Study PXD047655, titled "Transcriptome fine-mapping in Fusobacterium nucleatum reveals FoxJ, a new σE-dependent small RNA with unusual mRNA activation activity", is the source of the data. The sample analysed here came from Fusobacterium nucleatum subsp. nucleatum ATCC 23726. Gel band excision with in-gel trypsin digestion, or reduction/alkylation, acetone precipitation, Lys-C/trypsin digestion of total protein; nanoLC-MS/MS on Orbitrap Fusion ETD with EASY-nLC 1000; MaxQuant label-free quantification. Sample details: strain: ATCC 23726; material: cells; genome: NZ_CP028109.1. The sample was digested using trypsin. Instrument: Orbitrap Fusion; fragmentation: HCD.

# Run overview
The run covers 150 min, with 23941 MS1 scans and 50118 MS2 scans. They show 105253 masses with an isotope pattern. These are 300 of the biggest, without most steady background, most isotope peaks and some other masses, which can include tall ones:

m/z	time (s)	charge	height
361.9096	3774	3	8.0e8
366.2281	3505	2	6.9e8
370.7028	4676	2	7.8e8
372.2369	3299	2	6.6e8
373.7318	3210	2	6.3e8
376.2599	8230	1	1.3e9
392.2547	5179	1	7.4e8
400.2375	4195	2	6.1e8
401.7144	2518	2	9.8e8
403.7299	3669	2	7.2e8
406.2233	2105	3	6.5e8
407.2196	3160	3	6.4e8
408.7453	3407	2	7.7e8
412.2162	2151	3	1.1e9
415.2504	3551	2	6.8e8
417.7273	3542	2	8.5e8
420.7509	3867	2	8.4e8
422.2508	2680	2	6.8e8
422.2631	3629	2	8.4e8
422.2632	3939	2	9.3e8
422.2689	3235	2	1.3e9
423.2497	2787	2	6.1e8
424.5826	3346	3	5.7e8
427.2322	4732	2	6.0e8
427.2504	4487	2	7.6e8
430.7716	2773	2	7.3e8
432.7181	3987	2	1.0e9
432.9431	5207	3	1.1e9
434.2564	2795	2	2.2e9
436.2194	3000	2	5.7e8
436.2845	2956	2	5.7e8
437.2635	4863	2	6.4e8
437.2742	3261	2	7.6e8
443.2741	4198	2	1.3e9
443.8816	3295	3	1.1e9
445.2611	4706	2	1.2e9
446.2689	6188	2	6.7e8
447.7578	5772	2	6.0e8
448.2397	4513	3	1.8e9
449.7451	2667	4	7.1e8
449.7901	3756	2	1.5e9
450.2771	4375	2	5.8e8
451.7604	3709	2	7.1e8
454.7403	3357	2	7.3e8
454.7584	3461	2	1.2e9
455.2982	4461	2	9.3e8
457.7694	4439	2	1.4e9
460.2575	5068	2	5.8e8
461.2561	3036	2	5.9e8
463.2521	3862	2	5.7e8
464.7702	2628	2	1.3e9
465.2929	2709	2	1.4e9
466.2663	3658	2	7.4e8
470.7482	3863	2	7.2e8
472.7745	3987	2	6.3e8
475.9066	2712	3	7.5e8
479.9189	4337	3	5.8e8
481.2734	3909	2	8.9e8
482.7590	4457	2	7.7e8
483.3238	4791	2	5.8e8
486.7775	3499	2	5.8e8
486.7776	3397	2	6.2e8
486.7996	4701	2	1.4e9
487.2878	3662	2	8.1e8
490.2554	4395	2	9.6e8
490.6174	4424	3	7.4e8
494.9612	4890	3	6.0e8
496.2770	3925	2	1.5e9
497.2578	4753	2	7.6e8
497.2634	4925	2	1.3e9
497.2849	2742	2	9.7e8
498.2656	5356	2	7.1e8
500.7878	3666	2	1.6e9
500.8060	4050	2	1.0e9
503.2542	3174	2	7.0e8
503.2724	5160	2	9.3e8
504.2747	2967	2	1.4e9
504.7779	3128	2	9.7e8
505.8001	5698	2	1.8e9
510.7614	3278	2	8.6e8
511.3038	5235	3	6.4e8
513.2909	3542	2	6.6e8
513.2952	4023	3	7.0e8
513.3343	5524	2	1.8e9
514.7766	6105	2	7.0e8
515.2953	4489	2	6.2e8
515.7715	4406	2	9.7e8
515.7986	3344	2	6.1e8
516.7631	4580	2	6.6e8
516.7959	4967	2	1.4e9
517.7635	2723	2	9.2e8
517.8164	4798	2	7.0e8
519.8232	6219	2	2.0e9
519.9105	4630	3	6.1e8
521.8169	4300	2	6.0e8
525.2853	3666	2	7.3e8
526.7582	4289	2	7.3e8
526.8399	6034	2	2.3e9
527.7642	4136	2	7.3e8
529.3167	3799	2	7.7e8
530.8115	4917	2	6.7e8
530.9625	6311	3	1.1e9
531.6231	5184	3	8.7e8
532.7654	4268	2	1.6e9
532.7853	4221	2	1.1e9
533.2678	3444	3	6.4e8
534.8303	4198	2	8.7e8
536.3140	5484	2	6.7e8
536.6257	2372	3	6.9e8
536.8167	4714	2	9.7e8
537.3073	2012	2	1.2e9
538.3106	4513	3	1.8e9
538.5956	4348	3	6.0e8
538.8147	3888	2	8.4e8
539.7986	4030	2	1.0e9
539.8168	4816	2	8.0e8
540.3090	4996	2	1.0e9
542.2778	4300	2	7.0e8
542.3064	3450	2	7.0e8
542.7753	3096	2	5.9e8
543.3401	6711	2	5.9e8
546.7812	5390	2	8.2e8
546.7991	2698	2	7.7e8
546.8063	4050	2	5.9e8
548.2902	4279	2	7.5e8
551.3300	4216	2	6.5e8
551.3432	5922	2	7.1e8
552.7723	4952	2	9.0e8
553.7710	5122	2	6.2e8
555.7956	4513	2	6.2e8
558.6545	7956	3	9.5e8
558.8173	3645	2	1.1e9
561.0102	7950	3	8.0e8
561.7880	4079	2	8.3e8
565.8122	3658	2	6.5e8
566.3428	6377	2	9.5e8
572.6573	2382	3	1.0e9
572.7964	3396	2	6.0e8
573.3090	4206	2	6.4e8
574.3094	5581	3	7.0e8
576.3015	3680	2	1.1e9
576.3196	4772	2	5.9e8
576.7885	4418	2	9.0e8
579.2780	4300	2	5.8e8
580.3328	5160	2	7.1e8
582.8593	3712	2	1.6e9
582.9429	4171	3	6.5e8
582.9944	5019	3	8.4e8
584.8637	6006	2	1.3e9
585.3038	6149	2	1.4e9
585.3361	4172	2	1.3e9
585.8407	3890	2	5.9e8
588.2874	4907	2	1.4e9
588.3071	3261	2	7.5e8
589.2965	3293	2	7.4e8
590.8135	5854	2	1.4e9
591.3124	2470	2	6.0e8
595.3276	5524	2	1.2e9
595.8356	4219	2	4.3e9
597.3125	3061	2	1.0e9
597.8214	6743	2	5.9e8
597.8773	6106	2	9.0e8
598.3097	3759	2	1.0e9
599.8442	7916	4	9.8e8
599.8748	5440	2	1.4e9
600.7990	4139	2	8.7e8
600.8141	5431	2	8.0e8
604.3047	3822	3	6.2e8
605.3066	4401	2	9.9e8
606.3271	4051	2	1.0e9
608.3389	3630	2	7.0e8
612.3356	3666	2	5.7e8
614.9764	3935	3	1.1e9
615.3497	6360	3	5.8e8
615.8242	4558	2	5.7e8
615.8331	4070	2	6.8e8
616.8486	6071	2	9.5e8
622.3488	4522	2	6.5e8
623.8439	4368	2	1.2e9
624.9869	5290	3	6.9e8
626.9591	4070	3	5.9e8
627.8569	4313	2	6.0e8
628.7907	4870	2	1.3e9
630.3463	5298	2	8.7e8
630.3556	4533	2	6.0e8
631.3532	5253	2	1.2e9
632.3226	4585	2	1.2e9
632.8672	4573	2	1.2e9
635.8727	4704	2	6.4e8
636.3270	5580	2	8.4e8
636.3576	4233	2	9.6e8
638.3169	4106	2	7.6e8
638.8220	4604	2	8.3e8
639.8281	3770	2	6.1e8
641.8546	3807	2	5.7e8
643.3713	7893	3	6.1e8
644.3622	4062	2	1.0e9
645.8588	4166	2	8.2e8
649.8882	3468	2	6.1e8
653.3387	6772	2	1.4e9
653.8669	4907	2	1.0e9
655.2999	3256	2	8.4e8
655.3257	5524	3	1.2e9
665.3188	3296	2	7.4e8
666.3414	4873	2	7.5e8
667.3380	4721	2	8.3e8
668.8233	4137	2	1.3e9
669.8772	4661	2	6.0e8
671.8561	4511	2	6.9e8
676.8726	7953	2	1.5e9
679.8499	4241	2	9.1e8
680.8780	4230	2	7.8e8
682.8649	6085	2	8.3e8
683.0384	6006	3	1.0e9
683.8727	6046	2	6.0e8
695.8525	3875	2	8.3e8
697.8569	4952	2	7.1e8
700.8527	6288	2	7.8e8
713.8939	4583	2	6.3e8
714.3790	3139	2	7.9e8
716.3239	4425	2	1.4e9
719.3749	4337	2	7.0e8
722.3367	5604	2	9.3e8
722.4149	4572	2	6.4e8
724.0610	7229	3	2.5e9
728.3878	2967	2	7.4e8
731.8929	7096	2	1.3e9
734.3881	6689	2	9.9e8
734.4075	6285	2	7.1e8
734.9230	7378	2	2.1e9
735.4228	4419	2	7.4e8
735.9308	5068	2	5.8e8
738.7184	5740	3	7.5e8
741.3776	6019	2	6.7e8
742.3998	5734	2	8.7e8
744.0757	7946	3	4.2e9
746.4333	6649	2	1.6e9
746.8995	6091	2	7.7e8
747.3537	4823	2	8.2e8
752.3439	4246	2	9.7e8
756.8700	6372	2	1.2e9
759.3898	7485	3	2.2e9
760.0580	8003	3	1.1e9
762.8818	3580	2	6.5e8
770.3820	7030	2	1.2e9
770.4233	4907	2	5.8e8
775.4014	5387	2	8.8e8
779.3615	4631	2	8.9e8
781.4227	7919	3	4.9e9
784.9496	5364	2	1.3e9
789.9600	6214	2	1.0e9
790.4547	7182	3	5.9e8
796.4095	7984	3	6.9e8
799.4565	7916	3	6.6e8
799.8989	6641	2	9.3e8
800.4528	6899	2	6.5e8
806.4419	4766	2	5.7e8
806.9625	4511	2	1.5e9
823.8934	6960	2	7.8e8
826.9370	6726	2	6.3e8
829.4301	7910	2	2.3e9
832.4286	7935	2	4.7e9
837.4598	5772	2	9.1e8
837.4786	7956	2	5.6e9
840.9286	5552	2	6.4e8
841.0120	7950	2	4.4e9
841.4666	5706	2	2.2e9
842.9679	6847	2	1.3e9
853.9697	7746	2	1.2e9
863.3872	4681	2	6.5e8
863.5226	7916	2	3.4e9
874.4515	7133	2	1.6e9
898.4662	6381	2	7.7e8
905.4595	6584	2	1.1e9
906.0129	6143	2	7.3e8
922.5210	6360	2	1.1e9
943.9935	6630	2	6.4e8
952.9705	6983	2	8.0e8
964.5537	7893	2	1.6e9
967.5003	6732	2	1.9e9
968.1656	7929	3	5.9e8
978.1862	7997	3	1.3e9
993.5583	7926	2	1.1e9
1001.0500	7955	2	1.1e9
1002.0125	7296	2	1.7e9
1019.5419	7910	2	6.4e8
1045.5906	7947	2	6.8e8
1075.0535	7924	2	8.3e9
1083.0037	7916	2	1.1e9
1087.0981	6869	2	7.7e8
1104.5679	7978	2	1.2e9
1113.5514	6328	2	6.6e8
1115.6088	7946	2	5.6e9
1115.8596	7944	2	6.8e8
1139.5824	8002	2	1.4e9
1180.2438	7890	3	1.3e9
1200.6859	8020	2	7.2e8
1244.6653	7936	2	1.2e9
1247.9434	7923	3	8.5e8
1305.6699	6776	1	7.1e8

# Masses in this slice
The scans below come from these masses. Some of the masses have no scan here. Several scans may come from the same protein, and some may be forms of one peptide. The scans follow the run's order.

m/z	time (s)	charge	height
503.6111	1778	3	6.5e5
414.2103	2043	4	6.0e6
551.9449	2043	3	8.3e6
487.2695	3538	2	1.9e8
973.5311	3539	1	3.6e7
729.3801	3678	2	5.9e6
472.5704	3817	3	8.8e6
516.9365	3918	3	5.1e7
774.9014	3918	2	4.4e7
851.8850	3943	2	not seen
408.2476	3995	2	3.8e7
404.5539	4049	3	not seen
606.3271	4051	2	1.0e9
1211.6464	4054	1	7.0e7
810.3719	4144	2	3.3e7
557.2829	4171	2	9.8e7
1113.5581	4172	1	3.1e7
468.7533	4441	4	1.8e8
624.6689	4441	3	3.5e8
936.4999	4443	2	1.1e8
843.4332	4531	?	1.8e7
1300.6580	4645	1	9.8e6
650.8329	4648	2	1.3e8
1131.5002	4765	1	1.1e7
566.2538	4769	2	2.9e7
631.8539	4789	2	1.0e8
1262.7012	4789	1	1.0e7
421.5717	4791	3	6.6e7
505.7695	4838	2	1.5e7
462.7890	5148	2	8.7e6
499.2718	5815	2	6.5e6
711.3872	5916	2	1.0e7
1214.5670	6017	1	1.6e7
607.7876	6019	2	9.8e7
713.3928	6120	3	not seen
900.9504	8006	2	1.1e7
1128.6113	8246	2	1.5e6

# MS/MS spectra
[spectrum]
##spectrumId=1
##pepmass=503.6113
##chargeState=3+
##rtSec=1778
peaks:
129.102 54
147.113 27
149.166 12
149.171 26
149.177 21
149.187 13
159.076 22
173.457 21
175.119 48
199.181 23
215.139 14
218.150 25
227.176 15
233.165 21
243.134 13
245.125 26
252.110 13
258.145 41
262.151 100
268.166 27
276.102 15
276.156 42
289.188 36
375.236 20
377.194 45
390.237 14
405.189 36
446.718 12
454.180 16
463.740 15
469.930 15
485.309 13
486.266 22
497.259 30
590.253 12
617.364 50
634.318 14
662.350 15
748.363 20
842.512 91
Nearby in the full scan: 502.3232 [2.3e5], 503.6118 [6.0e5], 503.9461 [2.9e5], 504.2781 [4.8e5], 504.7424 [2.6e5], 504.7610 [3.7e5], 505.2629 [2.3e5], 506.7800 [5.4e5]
Possible identities:
- TGENHKPKLETVR - strong, 90%
Fragment ions: 159.076 = b2, 175.119 = y1, 375.236 = y3, 469.930 = y12+++, 486.266 = y4-H2O, 617.364 = y5, 842.512 = y7

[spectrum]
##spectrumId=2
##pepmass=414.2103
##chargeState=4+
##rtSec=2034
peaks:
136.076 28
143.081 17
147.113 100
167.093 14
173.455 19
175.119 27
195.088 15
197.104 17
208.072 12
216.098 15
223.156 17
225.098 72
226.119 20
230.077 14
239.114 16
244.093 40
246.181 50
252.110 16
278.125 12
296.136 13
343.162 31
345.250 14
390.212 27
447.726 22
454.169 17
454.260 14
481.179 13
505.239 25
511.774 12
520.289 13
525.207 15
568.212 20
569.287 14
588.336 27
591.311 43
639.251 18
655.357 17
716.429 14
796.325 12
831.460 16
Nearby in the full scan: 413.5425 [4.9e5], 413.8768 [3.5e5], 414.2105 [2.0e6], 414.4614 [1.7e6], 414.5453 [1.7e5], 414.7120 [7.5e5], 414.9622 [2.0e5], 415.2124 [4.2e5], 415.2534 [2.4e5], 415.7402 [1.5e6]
Possible identities:
- AASHNDNLDKNEVVK - very strong, 99%
Fragment ions: 143.081 = b2, 147.113 = y1, 246.181 = y2, 278.125 = int(ASH-H2O), 296.136 = int(ASH), 343.162 = int(DNL), 345.250 = y3, 454.169 = int(SHND), 481.179 = int(HNDN), 588.336 = y5, 716.429 = y6, 831.460 = y7

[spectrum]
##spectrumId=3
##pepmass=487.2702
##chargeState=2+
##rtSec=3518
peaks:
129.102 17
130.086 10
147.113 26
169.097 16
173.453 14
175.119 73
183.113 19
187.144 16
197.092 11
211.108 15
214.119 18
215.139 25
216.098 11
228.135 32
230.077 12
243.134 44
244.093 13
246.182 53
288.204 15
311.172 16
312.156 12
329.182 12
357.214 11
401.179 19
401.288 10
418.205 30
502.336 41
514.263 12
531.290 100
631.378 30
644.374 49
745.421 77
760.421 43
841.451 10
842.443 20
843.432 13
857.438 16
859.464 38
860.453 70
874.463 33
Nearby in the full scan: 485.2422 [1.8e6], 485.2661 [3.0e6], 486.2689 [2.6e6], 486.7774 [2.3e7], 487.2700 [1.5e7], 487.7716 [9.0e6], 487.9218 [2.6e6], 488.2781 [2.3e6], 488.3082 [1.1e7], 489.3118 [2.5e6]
Possible identities:
- INTILNER via the M+1 peak - strong, 90%
Fragment ions: 175.119 = y1, 187.144 = int(TI-CO), 211.108 = b2-NH3, 215.139 = int(TI), 216.098 = int(NT), 228.135 = b2, 244.093 = int(NE), 311.172 = b3-H2O, 312.156 = b3-NH3, 329.182 = b3, 401.179 = y3-NH3, 418.205 = y3, 514.263 = y4-NH3, 531.290 = y4, 644.374 = y5, 745.421 = y6, 841.451 = y7-H2O, 842.443 = y7-NH3, 859.464 = y7

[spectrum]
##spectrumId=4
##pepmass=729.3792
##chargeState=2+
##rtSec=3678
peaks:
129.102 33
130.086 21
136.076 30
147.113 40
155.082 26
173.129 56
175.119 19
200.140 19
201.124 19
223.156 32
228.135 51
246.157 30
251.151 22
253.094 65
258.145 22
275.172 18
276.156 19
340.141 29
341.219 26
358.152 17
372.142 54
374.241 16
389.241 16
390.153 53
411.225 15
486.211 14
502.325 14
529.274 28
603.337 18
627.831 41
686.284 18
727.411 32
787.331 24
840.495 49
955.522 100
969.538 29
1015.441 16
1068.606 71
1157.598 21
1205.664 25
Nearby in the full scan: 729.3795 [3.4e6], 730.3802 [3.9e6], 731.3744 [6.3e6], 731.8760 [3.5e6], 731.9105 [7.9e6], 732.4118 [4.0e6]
Possible identities:
- DHHIDIVVGPEAR - very strong, 99%
Fragment ions: 155.082 = int(GP), 175.119 = y1, 223.156 = int(HI-CO), 246.157 = y2, 251.151 = int(HI), 253.094 = b2, 372.142 = b3-H2O, 390.153 = b3, 529.274 = y5, 603.337 = y11++, 727.411 = y7, 840.495 = y8, 955.522 = y9, 1068.606 = y10, 1205.664 = y11

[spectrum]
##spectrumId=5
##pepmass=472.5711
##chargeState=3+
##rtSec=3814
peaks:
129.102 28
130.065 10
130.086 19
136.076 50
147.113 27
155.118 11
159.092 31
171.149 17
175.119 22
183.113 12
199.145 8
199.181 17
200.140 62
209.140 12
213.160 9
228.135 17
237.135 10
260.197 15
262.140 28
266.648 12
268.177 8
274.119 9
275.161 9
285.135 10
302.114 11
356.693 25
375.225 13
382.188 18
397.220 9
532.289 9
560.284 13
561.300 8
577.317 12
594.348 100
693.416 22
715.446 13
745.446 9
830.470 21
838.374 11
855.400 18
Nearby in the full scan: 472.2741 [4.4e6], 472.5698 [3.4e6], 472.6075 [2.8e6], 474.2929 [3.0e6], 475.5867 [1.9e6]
Possible identities:
- KREYYDWIDK - very strong, 99%
Fragment ions: 129.102 = y1-H2O, 130.086 = y1-NH3, 136.076 = Imm-Y, 147.113 = y1, 159.092 = Imm-W, 262.140 = y2, 268.177 = b2-NH3, 375.225 = y3, 397.220 = b3-NH3, 560.284 = b4-NH3, 561.300 = y4, 838.374 = b6-NH3, 855.400 = b6

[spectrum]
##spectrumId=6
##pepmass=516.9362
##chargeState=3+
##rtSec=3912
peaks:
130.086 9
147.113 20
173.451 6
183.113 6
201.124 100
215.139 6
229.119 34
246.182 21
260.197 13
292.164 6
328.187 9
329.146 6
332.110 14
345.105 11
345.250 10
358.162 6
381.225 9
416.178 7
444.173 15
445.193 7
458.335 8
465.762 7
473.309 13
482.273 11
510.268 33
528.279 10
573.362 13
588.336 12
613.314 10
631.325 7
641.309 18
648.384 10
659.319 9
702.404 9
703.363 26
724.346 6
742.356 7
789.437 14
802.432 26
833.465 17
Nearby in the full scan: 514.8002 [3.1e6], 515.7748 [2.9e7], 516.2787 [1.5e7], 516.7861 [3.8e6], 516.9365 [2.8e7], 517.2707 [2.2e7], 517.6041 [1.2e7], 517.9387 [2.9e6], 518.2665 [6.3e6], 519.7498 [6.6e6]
Possible identities:
- EIREMTSEDLVVK - very strong, 99%
Fragment ions: 130.086 = y1-NH3, 147.113 = y1, 215.139 = a2, 246.182 = y2, 328.187 = int(DLV), 332.110 = int(SED), 345.250 = y3, 358.162 = int(EDL), 381.225 = b3-H2O, 445.193 = int(SEDL), 458.335 = y4, 510.268 = b4-H2O, 528.279 = b4, 573.362 = y5, 631.325 = a5, 641.309 = b5-H2O, 659.319 = b5, 702.404 = y6, 742.356 = b6-H2O, 789.437 = y7

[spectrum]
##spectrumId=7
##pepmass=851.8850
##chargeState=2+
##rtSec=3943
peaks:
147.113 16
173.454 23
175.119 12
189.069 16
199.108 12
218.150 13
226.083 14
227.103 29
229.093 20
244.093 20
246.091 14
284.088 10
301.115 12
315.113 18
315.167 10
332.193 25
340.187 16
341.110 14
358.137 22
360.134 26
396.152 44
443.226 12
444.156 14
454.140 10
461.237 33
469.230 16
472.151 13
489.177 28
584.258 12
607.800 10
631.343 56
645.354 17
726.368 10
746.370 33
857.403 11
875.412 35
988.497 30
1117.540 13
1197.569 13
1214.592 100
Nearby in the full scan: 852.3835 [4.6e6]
Possible identities:
- MGGNEPELEDGIENAK - very strong, 99%
Fragment ions: 147.113 = y1, 189.069 = b2, 199.108 = int(EP-CO), 218.150 = y2, 226.083 = int(NE-H2O), 227.103 = int(EP), 229.093 = int(GGN), 244.093 = int(NE), 246.091 = b3, 301.115 = int(GNE), 315.167 = y3-NH3, 332.193 = y3, 340.187 = int(PEL), 358.137 = int(GGNE), 360.134 = b4, 443.226 = y4-H2O, 461.237 = y4, 469.230 = int(EPEL), 472.151 = b5-NH3, 489.177 = b5, 584.258 = int(PELED), 607.800 = y11++, 631.343 = y6, 746.370 = y7, 857.403 = y8-H2O, 875.412 = y8, 988.497 = y9, 1117.540 = y10, 1197.569 = y11-NH3, 1214.592 = y11

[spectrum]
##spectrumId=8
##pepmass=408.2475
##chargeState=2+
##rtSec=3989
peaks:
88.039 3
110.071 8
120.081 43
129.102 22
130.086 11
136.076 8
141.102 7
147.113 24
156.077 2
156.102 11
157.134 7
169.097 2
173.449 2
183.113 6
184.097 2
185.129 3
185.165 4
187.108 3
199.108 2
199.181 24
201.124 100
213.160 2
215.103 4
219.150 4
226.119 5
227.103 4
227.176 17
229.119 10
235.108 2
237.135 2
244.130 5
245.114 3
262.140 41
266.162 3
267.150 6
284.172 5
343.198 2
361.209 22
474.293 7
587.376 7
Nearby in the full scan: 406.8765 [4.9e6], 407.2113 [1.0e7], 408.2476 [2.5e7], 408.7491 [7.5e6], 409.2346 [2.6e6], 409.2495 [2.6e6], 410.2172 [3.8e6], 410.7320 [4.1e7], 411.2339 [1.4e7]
Possible identities:
- DILIVDK - weak, 50%
- DIILVDK - weak, 50%
The sequence fits with Ile and with Leu.
Fragment ions, taking the likeliest candidate: 88.039 = a1, 129.102 = y1-H2O, 130.086 = y1-NH3, 147.113 = y1, 185.165 = int(IV-CO), 187.108 = int(VD-CO), 199.181 = int(IL-CO), 201.124 = a2, 213.160 = int(IV), 215.103 = int(VD), 227.176 = int(IL), 229.119 = b2, 244.130 = y2-H2O, 245.114 = y2-NH3, 262.140 = y2, 343.198 = y3-H2O, 361.209 = y3, 474.293 = y4, 587.376 = y5

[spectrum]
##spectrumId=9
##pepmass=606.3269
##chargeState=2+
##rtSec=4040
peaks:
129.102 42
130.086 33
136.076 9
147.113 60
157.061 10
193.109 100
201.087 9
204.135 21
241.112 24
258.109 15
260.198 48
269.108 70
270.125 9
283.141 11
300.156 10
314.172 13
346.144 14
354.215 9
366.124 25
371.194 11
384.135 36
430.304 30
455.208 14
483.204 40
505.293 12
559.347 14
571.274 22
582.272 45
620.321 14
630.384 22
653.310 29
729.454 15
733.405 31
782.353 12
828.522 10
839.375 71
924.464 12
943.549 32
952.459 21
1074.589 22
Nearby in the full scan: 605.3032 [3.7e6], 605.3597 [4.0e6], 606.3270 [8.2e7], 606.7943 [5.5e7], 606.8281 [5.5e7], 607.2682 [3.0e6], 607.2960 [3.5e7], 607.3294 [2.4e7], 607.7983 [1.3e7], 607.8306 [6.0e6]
Possible identities:
- HMDVVAEGIIK - very strong, 99%
Fragment ions: 129.102 = y1-H2O, 130.086 = y1-NH3, 147.113 = y1, 201.087 = int(AE), 241.112 = a2, 258.109 = int(AEG), 260.198 = y2, 269.108 = b2, 300.156 = int(VAE), 314.172 = int(DVV), 346.144 = int(MDV), 366.124 = b3-H2O, 371.194 = int(AEGI), 384.135 = b3, 430.304 = y4, 455.208 = a4, 483.204 = b4, 559.347 = y5, 582.272 = b5, 630.384 = y6, 653.310 = b6, 729.454 = y7, 782.353 = b7, 828.522 = y8, 839.375 = b8, 924.464 = a9, 943.549 = y9, 952.459 = b9, 1074.589 = y10

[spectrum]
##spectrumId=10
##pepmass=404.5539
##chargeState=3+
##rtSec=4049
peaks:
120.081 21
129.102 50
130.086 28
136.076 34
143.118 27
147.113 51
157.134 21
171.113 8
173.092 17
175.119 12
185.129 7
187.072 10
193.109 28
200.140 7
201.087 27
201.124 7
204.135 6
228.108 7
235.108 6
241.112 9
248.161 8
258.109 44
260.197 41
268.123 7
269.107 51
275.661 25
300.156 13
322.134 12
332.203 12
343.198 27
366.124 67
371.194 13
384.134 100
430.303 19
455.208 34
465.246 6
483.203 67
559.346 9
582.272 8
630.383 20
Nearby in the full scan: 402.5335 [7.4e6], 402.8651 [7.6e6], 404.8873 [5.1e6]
The same neutral mass as scan 9, in a different charge state and at about the same time. Recurring here: that scan's b3, b4, b5, y1, y2, y4, y5 and y6.
Possible identities:
- HMDVVAEGIIK - very strong, 99%
Fragment ions: 129.102 = y1-H2O, 130.086 = y1-NH3, 143.118 = int(VA-CO), 147.113 = y1, 171.113 = int(VA), 173.092 = int(AE-CO), 187.072 = int(EG), 201.087 = int(AE), 241.112 = a2, 258.109 = int(AEG), 260.197 = y2, 269.107 = b2, 300.156 = int(VAE), 366.124 = b3-H2O, 371.194 = int(AEGI), 384.134 = b3, 430.303 = y4, 455.208 = a4, 483.203 = b4, 559.346 = y5, 582.272 = b5, 630.383 = y6

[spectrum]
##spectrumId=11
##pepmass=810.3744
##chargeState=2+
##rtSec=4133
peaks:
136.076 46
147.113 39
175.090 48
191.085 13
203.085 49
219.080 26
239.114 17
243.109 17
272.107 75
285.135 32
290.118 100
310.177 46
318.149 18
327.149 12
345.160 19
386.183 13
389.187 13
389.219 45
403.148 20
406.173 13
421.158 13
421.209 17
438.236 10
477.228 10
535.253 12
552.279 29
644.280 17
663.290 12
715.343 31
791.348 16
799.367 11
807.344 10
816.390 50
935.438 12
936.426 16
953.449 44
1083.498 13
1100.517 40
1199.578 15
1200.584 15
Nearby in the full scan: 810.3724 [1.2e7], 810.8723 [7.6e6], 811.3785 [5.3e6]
Possible identities:
- MASMVFHTYNQYK - very strong, 99%
Fragment ions: 136.076 = Imm-Y, 147.113 = y1, 175.090 = a2, 191.085 = int(SM-CO), 203.085 = b2, 219.080 = int(SM), 239.114 = int(HT), 243.109 = int(NQ), 272.107 = b3-H2O, 285.135 = int(FH), 290.118 = b3, 310.177 = y2, 318.149 = int(SMV), 386.183 = int(FHT), 389.187 = int(ASMV), 403.148 = b4-H2O, 406.173 = int(YNQ), 421.158 = b4, 421.209 = y3-NH3, 438.236 = y3, 477.228 = y7++, 535.253 = y4-NH3, 552.279 = y4, 715.343 = y5, 799.367 = y6-NH3, 816.390 = y6, 935.438 = y7-H2O, 936.426 = y7-NH3, 953.449 = y7, 1083.498 = y8-NH3, 1100.517 = y8, 1199.578 = y9, 1200.584 = y9 13C

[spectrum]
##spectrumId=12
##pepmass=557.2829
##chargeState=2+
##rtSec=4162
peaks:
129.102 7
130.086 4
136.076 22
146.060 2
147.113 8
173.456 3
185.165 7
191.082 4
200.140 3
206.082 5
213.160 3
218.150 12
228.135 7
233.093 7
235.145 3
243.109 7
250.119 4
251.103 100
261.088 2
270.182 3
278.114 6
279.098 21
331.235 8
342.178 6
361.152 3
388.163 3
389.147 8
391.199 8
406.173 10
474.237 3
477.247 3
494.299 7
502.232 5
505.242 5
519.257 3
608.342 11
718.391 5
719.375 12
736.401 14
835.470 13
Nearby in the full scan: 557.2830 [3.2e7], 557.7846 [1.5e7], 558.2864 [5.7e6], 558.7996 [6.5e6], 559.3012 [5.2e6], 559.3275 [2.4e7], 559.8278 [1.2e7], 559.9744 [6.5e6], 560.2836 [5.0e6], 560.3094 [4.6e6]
Possible identities:
- DYVQNYLAK - very strong, 99%
Fragment ions: 129.102 = y1-H2O, 130.086 = y1-NH3, 136.076 = Imm-Y, 147.113 = y1, 200.140 = y2-H2O, 218.150 = y2, 228.135 = int(VQ), 243.109 = int(QN), 250.119 = int(NY-CO), 251.103 = a2, 261.088 = b2-H2O, 278.114 = int(NY), 279.098 = b2, 331.235 = y3, 342.178 = int(VQN), 391.199 = int(YVQ), 406.173 = int(QNY), 494.299 = y4, 505.242 = int(YVQN), 519.257 = int(QNYL), 608.342 = y5, 719.375 = y6-NH3, 736.401 = y6, 835.470 = y7

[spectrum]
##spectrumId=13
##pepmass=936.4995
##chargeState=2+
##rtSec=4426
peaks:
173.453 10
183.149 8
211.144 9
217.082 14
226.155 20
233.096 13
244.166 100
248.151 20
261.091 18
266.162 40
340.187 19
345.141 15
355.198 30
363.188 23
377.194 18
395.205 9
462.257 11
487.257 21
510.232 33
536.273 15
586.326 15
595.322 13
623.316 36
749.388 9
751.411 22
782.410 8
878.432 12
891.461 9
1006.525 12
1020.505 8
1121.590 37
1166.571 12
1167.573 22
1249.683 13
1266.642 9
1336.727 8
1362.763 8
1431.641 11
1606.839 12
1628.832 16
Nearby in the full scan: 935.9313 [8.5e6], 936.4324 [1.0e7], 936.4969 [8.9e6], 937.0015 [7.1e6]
Possible identities:
- HKEDIKPLEFVYEPK - very strong, 99%
Fragment ions: 183.149 = int(PL-CO), 211.144 = int(PL), 226.155 = y2-H2O, 244.166 = y2, 248.151 = b2-H2O, 266.162 = b2, 340.187 = int(PLE), 355.198 = y3-H2O, 377.194 = b3-H2O, 395.205 = b3, 487.257 = int(PLEF), 510.232 = b4, 536.273 = y4, 586.326 = int(PLEFV), 595.322 = a5, 623.316 = b5, 749.388 = int(PLEFVY), 751.411 = b6, 782.410 = y6, 1006.525 = y8-H2O, 1121.590 = y9, 1249.683 = y10, 1336.727 = b11, 1362.763 = y11, 1606.839 = y13, 1628.832 = b13

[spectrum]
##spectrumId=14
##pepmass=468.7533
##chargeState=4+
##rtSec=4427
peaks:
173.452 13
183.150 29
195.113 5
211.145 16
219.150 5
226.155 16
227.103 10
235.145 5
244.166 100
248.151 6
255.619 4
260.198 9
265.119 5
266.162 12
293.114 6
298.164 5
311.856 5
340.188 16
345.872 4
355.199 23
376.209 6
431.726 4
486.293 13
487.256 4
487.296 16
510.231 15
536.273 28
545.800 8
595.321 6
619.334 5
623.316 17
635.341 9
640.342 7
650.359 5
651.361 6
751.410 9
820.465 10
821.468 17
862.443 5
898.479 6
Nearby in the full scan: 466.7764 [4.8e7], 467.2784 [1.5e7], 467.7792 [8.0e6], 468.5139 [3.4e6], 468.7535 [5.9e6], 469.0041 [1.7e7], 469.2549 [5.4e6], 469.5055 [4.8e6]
The same neutral mass as scan 13, in a different charge state and at about the same time. Shared peaks include scan 13's b2, b4, b5, b6, y2 and y4.
Possible identities:
- HKEDIKPLEFVYEPK - very strong, 99%
Fragment ions: 183.150 = int(PL-CO), 211.145 = int(PL), 226.155 = y2-H2O, 227.103 = int(EP), 244.166 = y2, 248.151 = b2-H2O, 255.619 = b4++, 265.119 = int(YE-CO), 266.162 = b2, 293.114 = int(YE), 340.188 = int(PLE), 355.199 = y3-H2O, 376.209 = b6++, 487.256 = int(PLEF), 510.231 = b4, 536.273 = y4, 545.800 = b9++, 595.321 = a5, 619.334 = b10++, 623.316 = b5, 635.341 = y5, 751.410 = b6

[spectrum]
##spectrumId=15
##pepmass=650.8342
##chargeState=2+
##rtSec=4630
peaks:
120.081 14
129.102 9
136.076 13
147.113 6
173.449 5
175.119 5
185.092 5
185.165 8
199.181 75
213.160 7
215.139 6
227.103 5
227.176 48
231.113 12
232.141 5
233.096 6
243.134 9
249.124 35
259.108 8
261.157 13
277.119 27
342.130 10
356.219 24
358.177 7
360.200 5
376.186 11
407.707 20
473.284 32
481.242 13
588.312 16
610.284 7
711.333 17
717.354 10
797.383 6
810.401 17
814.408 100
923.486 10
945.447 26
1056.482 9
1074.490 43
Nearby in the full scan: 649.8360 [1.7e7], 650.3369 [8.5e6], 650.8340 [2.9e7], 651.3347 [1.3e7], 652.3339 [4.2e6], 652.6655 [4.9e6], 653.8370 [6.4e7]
Possible identities:
- LIEMPEDLQGR - very strong, 99%
Fragment ions: 175.119 = y1, 199.181 = a2, 215.139 = int(IE-CO), 227.103 = int(PE), 227.176 = b2, 232.141 = y2, 243.134 = int(IE), 342.130 = int(PED), 356.219 = b3, 360.200 = y3, 407.707 = y7++, 473.284 = y4, 588.312 = y5, 717.354 = y6, 797.383 = y7-NH3, 814.408 = y7, 945.447 = y8, 1056.482 = y9-H2O, 1074.490 = y9
Looks chimeric with: EFVIVTEGYNK (2+, m/z 649.84): 147.113 = y1, 261.157 = y2, 277.119 = b2, 376.186 = b3, 481.242 = y4, 610.284 = y5, 711.333 = y6, 810.401 = y7, 923.486 = y8

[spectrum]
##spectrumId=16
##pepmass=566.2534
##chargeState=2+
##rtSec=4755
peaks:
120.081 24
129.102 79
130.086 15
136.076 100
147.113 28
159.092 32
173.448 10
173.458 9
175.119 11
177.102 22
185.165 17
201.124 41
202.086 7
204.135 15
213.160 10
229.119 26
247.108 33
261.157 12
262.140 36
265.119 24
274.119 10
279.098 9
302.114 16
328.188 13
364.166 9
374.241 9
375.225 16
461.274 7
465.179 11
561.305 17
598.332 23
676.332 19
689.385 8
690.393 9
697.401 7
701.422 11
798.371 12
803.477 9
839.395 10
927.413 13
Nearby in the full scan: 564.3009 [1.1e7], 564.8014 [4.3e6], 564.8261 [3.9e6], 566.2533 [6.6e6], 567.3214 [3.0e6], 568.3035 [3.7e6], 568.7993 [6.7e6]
Compared with scan 5, this peptide measures about 284.20 Da lighter. Shared peaks include scan 5's y1, y2, y3 and y4.
Possible identities:
- EYYDWIDK - very strong, 99%
Fragment ions: 129.102 = y1-H2O, 130.086 = y1-NH3, 136.076 = Imm-Y, 147.113 = y1, 159.092 = Imm-W, 262.140 = y2, 265.119 = a2, 375.225 = y3, 465.179 = int(YDW), 561.305 = y4, 676.332 = y5, 839.395 = y6
Looks chimeric with: DIVLVESGIGK (2+, m/z 565.33): 204.135 = y2, 229.119 = b2, 328.188 = b3, 374.241 = y4, 461.274 = y5, 689.385 = y7

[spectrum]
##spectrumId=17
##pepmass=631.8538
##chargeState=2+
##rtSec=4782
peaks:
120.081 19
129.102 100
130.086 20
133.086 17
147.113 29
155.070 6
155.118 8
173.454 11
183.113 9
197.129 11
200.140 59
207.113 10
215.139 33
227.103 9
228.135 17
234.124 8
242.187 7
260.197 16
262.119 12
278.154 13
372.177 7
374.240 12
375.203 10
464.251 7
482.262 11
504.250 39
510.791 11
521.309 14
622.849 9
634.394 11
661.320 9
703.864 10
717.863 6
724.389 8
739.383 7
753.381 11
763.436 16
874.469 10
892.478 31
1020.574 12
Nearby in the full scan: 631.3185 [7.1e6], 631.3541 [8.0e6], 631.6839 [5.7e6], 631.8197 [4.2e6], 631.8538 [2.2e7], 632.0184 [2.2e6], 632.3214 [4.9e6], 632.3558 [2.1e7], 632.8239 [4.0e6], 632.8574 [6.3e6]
Possible identities:
- ELKEELFNLK - very strong, 99%
Fragment ions: 120.081 = Imm-F, 129.102 = y1-H2O, 130.086 = y1-NH3, 147.113 = y1, 215.139 = a2, 242.187 = y2-H2O, 260.197 = y2, 372.177 = int(EEL), 374.240 = y3, 375.203 = int(LFN), 482.262 = b4-H2O, 504.250 = int(ELFN), 510.791 = y8++, 521.309 = y4, 622.849 = precursor-H2O++, 634.394 = y5, 724.389 = b6-H2O, 763.436 = y6, 874.469 = y7-H2O, 892.478 = y7, 1020.574 = y8

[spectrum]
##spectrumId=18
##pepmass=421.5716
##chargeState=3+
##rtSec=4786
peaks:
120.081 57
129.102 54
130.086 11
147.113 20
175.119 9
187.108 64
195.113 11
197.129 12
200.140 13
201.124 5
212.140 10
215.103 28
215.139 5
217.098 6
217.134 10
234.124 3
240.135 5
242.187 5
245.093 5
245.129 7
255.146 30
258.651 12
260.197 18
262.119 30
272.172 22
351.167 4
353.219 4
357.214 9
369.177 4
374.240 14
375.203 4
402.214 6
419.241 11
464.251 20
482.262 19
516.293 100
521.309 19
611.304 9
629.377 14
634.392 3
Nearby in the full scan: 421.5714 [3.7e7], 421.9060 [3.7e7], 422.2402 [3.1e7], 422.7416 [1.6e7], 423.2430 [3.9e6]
Same neutral mass as scan 17, in a different charge state and at about the same time. Shared peaks include scan 17's y1, y2, y3, y4 and y5.
Possible identities:
- ELKEELFNLK - very strong, 99%
Fragment ions: 120.081 = Imm-F, 129.102 = y1-H2O, 130.086 = y1-NH3, 147.113 = y1, 215.139 = a2, 242.187 = y2-H2O, 260.197 = y2, 353.219 = b3-H2O, 357.214 = y3-NH3, 374.240 = y3, 375.203 = int(LFN), 482.262 = b4-H2O, 521.309 = y4, 611.304 = b5-H2O, 634.392 = y5

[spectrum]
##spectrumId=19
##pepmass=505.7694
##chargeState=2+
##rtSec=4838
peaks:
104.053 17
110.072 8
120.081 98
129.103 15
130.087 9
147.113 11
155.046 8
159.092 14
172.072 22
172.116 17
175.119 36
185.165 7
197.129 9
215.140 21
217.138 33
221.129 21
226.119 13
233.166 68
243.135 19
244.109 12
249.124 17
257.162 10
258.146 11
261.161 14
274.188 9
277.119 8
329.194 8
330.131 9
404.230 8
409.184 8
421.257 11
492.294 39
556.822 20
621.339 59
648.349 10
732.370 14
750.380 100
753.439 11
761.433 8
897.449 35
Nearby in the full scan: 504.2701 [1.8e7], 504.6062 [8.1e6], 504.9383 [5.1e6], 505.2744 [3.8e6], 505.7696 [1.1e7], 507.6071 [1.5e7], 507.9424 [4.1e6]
Possible identities:
- LFEEAFVR - very strong, 99%
Fragment ions: 120.081 = Imm-F, 175.119 = y1, 233.166 = a2, 249.124 = int(FE-CO), 257.162 = y2-NH3, 261.161 = b2, 274.188 = y2, 277.119 = int(FE), 330.131 = int(EEA), 404.230 = y3-NH3, 421.257 = y3, 492.294 = y4, 621.339 = y5, 732.370 = y6-H2O, 750.380 = y6, 897.449 = y7

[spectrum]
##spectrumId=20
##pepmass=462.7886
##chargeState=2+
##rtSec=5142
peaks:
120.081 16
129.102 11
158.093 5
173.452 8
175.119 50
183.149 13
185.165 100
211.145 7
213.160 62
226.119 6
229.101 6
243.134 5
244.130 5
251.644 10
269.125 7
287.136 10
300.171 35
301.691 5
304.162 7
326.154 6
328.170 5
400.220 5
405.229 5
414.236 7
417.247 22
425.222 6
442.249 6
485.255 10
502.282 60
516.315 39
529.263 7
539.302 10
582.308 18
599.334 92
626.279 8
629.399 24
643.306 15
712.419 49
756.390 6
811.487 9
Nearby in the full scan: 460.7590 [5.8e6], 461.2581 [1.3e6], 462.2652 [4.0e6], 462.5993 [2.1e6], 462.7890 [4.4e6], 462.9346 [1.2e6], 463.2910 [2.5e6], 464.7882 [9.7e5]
Possible identities:
- IVLPPMVR - very strong, 99%
Fragment ions: 158.093 = y1-NH3, 175.119 = y1, 183.149 = int(LP-CO), 185.165 = a2, 211.145 = int(LP), 213.160 = b2, 229.101 = int(PM), 243.134 = y4-NH3++, 251.644 = y4++, 300.171 = y5++, 326.154 = int(PPM), 328.170 = int(PMV), 405.229 = y3, 425.222 = int(PPMV), 485.255 = y4-NH3, 502.282 = y4, 582.308 = y5-NH3, 599.334 = y5, 712.419 = y6, 811.487 = y7

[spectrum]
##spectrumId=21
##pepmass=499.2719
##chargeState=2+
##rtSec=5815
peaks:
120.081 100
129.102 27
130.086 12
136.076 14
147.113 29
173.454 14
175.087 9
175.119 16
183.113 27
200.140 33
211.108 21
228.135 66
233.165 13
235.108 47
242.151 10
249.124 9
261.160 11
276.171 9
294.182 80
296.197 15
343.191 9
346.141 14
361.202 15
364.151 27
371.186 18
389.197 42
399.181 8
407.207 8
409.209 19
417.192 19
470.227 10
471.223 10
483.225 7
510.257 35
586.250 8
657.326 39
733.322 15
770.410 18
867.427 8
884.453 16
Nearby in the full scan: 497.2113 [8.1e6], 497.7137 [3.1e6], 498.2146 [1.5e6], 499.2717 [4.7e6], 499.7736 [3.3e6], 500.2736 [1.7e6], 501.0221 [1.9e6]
Possible identities:
- INIFTDFK - very strong, 99%
Fragment ions: 120.081 = Imm-F, 129.102 = y1-H2O, 130.086 = y1-NH3, 147.113 = y1, 200.140 = a2, 211.108 = b2-NH3, 228.135 = b2, 233.165 = int(IF-CO), 249.124 = int(FT), 261.160 = int(IF), 276.171 = y2-H2O, 294.182 = y2, 346.141 = int(FTD-H2O), 364.151 = int(FTD), 409.209 = y3, 510.257 = y4, 657.326 = y5, 770.410 = y6, 867.427 = y7-NH3, 884.453 = y7

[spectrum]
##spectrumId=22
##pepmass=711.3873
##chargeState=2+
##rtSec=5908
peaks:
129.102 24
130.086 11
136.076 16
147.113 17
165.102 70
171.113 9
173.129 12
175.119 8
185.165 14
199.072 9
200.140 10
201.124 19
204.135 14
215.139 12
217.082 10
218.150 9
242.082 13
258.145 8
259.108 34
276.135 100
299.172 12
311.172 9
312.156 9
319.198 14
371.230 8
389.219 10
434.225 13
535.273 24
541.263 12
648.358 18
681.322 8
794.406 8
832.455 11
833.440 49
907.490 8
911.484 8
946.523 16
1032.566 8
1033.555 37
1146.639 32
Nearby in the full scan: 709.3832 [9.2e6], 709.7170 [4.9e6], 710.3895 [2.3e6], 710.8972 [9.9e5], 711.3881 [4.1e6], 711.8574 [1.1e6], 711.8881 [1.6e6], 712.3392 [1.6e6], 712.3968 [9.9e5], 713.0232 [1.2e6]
Possible identities:
- FQLSLGQLTN(+0.98)TAK - very strong, 99%
Fragment ions: 129.102 = y1-H2O, 130.086 = y1-NH3, 147.113 = y1, 171.113 = int(LG), 199.072 = int(TN(+0.98)-H2O), 200.140 = y2-H2O, 201.124 = y2-NH3, 215.139 = int(LT), 217.082 = int(TN(+0.98)), 218.150 = y2, 258.145 = int(SLG), 259.108 = b2-NH3, 276.135 = b2, 299.172 = int(LGQ), 319.198 = y3, 371.230 = int(LSLG), 389.219 = b3, 434.225 = y4, 535.273 = y5, 648.358 = y6, 833.440 = y8, 946.523 = y9, 1033.555 = y10, 1146.639 = y11

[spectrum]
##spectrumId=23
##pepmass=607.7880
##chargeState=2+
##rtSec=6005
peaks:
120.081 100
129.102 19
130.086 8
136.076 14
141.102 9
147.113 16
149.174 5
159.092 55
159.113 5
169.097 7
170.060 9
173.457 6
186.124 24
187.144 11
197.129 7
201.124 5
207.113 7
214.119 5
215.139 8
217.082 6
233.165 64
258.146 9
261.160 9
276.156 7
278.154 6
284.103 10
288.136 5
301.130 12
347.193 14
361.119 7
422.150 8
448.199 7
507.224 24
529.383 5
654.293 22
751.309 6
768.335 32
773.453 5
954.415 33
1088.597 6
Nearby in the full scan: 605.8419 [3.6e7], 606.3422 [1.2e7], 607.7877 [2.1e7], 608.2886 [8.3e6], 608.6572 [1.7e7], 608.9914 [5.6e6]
Possible identities:
- FLWNFC(+57.02)AEK - very strong, 99%
Fragment ions: 120.081 = Imm-F, 129.102 = y1-H2O, 130.086 = y1-NH3, 147.113 = y1, 159.092 = Imm-W, 233.165 = a2, 258.146 = y2-H2O, 261.160 = b2, 276.156 = y2, 301.130 = int(WN), 347.193 = y3, 361.119 = int(C(+57.02)AE), 422.150 = int(NFC(+57.02)), 448.199 = int(WNF), 507.224 = y4, 654.293 = y5, 751.309 = y6-NH3, 768.335 = y6, 954.415 = y7

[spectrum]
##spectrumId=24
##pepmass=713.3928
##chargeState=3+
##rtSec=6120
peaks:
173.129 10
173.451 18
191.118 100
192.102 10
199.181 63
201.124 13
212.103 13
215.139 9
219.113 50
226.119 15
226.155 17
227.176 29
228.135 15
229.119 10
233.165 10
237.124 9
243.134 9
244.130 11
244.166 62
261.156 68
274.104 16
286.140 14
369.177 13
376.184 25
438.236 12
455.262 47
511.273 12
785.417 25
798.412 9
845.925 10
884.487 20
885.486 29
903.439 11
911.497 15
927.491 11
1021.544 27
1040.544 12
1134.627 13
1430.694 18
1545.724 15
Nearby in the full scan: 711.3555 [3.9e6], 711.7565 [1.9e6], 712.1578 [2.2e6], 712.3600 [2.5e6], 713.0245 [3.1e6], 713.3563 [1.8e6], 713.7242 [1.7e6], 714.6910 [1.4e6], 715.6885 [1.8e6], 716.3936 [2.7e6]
Possible identities:
- ILESYGLDILHVSSGVPNPK - strong, 90%
Fragment ions: 199.181 = a2, 226.119 = int(SGV-H2O), 226.155 = y2-H2O, 227.176 = b2, 228.135 = y4++, 244.130 = int(SGV), 244.166 = y2, 286.140 = int(GLD), 438.236 = y4-NH3, 455.262 = y4, 511.273 = y10++, 785.417 = y8, 884.487 = y9, 1021.544 = y10, 1134.627 = y11

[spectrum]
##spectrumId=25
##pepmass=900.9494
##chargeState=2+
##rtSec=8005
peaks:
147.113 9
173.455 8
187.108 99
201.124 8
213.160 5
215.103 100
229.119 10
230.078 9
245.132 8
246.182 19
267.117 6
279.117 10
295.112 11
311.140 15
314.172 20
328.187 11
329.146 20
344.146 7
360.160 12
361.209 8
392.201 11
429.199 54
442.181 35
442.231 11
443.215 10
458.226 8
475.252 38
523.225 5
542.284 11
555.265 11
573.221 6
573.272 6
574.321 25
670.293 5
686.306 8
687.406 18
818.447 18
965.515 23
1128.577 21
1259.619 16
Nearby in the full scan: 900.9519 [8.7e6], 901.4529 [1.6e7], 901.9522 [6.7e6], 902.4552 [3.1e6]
Possible identities:
- DVVDIMYFMLVNDVK - very strong, 99%
Fragment ions: 147.113 = y1, 187.108 = a2, 201.124 = int(DI-CO), 213.160 = int(LV), 215.103 = b2, 229.119 = int(DI), 230.078 = int(ND), 245.132 = int(IM), 246.182 = y2, 267.117 = int(MY-CO), 279.117 = int(FM), 295.112 = int(MY), 311.140 = int(YF), 314.172 = b3, 328.187 = int(VDI), 329.146 = int(VND), 360.160 = int(DIM), 361.209 = y3, 392.201 = int(FML), 429.199 = b4, 442.181 = int(MYF), 442.231 = int(LVND), 458.226 = y4-NH3, 475.252 = y4, 523.225 = int(DIMY), 542.284 = b5, 555.265 = int(IMYF), 573.221 = int(MYFM), 574.321 = y5, 687.406 = y6, 818.447 = y7, 965.515 = y8, 1128.577 = y9, 1259.619 = y10

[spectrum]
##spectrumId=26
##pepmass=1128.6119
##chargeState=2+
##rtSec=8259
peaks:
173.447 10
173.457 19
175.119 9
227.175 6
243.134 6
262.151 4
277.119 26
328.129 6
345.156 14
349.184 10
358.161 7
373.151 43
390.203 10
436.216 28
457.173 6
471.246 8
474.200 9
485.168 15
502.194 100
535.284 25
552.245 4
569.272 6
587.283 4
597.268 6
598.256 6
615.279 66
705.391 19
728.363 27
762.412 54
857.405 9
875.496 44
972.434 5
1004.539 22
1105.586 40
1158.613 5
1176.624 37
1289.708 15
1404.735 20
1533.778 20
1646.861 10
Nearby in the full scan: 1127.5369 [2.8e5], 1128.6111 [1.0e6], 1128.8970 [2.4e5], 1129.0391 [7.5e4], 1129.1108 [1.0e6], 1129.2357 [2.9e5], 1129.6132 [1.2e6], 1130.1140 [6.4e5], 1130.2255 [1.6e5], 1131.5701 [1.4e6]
Possible identities: no confident match

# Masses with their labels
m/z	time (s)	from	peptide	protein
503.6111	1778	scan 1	TGENHKPKLETVR	tpl
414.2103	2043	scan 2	AASHNDNLDKNEVVK	hldD
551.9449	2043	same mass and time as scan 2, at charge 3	AASHNDNLDKNEVVK	hldD
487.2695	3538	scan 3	INTILNER via the M+1 peak	rpmC
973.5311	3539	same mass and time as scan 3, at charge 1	INTILNER via the M+1 peak	rpmC
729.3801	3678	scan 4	DHHIDIVVGPEAR	apt
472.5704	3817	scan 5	KREYYDWIDK	hldD
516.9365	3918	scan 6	EIREMTSEDLVVK	rpmC
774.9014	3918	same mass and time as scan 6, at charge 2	EIREMTSEDLVVK	rpmC
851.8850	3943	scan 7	MGGNEPELEDGIENAK	Putative NADH oxidase (D5RBM7)
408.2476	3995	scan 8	DILIVDK (I or L uncertain)	hldD
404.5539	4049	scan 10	HMDVVAEGIIK	tpl
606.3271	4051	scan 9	HMDVVAEGIIK	tpl
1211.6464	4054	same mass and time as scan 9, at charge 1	HMDVVAEGIIK	tpl
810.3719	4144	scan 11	MASMVFHTYNQYK	hldD
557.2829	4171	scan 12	DYVQNYLAK	hldD
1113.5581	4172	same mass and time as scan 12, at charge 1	DYVQNYLAK	hldD
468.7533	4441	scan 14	HKEDIKPLEFVYEPK	tpl
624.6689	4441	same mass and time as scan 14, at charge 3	HKEDIKPLEFVYEPK	tpl
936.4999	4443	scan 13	HKEDIKPLEFVYEPK	tpl
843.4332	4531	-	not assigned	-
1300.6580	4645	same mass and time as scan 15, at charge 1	LIEMPEDLQGR	hldD
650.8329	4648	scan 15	LIEMPEDLQGR	hldD
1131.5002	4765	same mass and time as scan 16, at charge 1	EYYDWIDK	hldD
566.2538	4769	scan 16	EYYDWIDK	hldD
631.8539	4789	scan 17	ELKEELFNLK	rpmC
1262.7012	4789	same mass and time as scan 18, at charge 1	ELKEELFNLK	rpmC
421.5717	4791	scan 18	ELKEELFNLK	rpmC
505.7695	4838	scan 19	LFEEAFVR	Putative NADH oxidase (D5RBM7)
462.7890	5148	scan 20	IVLPPMVR	Putative NADH oxidase (D5RBM7)
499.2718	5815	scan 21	INIFTDFK	Putative NADH oxidase (D5RBM7)
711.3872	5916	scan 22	FQLSLGQLTN(+0.98)TAK	rpmC
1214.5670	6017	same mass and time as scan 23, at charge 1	FLWNFC(+57.02)AEK	hldD
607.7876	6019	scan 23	FLWNFC(+57.02)AEK	hldD
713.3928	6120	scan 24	ILESYGLDILHVSSGVPNPK	Putative NADH oxidase (D5RBM7)
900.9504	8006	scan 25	DVVDIMYFMLVNDVK	hldD
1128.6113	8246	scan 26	not assigned	-

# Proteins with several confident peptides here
- Scans 1, 9, 10, 13 and 14: 3 peptides of Tyrosine phenol-lyase (tpl, Q8RHM6). These scans cover residues 395-407, 419-429 and 433-447 of its 460 residues.
- Scans 2, 5, 8, 11, 12, 15, 16, 23 and 25: 9 peptides of ADP-L-glycero-D-manno-heptose-6-epimerase (hldD, Q8RIA5). These scans cover residues 26-32, 44-53, 99-107, 185-197, 226-240, 264-289 and 319-327 of its 332 residues.
- Scans 3, 6, 17, 18 and 22: 4 peptides of Large ribosomal subunit protein uL29 (rpmC, Q8RIG3). These scans cover residues 5-17, 20-42 and 53-60 of its 60 residues.
- Scans 7, 19, 20, 21 and 24: 5 peptides of Putative NADH oxidase (HMPREF0397_0612, D5RBM7). These scans cover residues 4-11, 21-28, 127-134 and 196-231 of its 314 residues.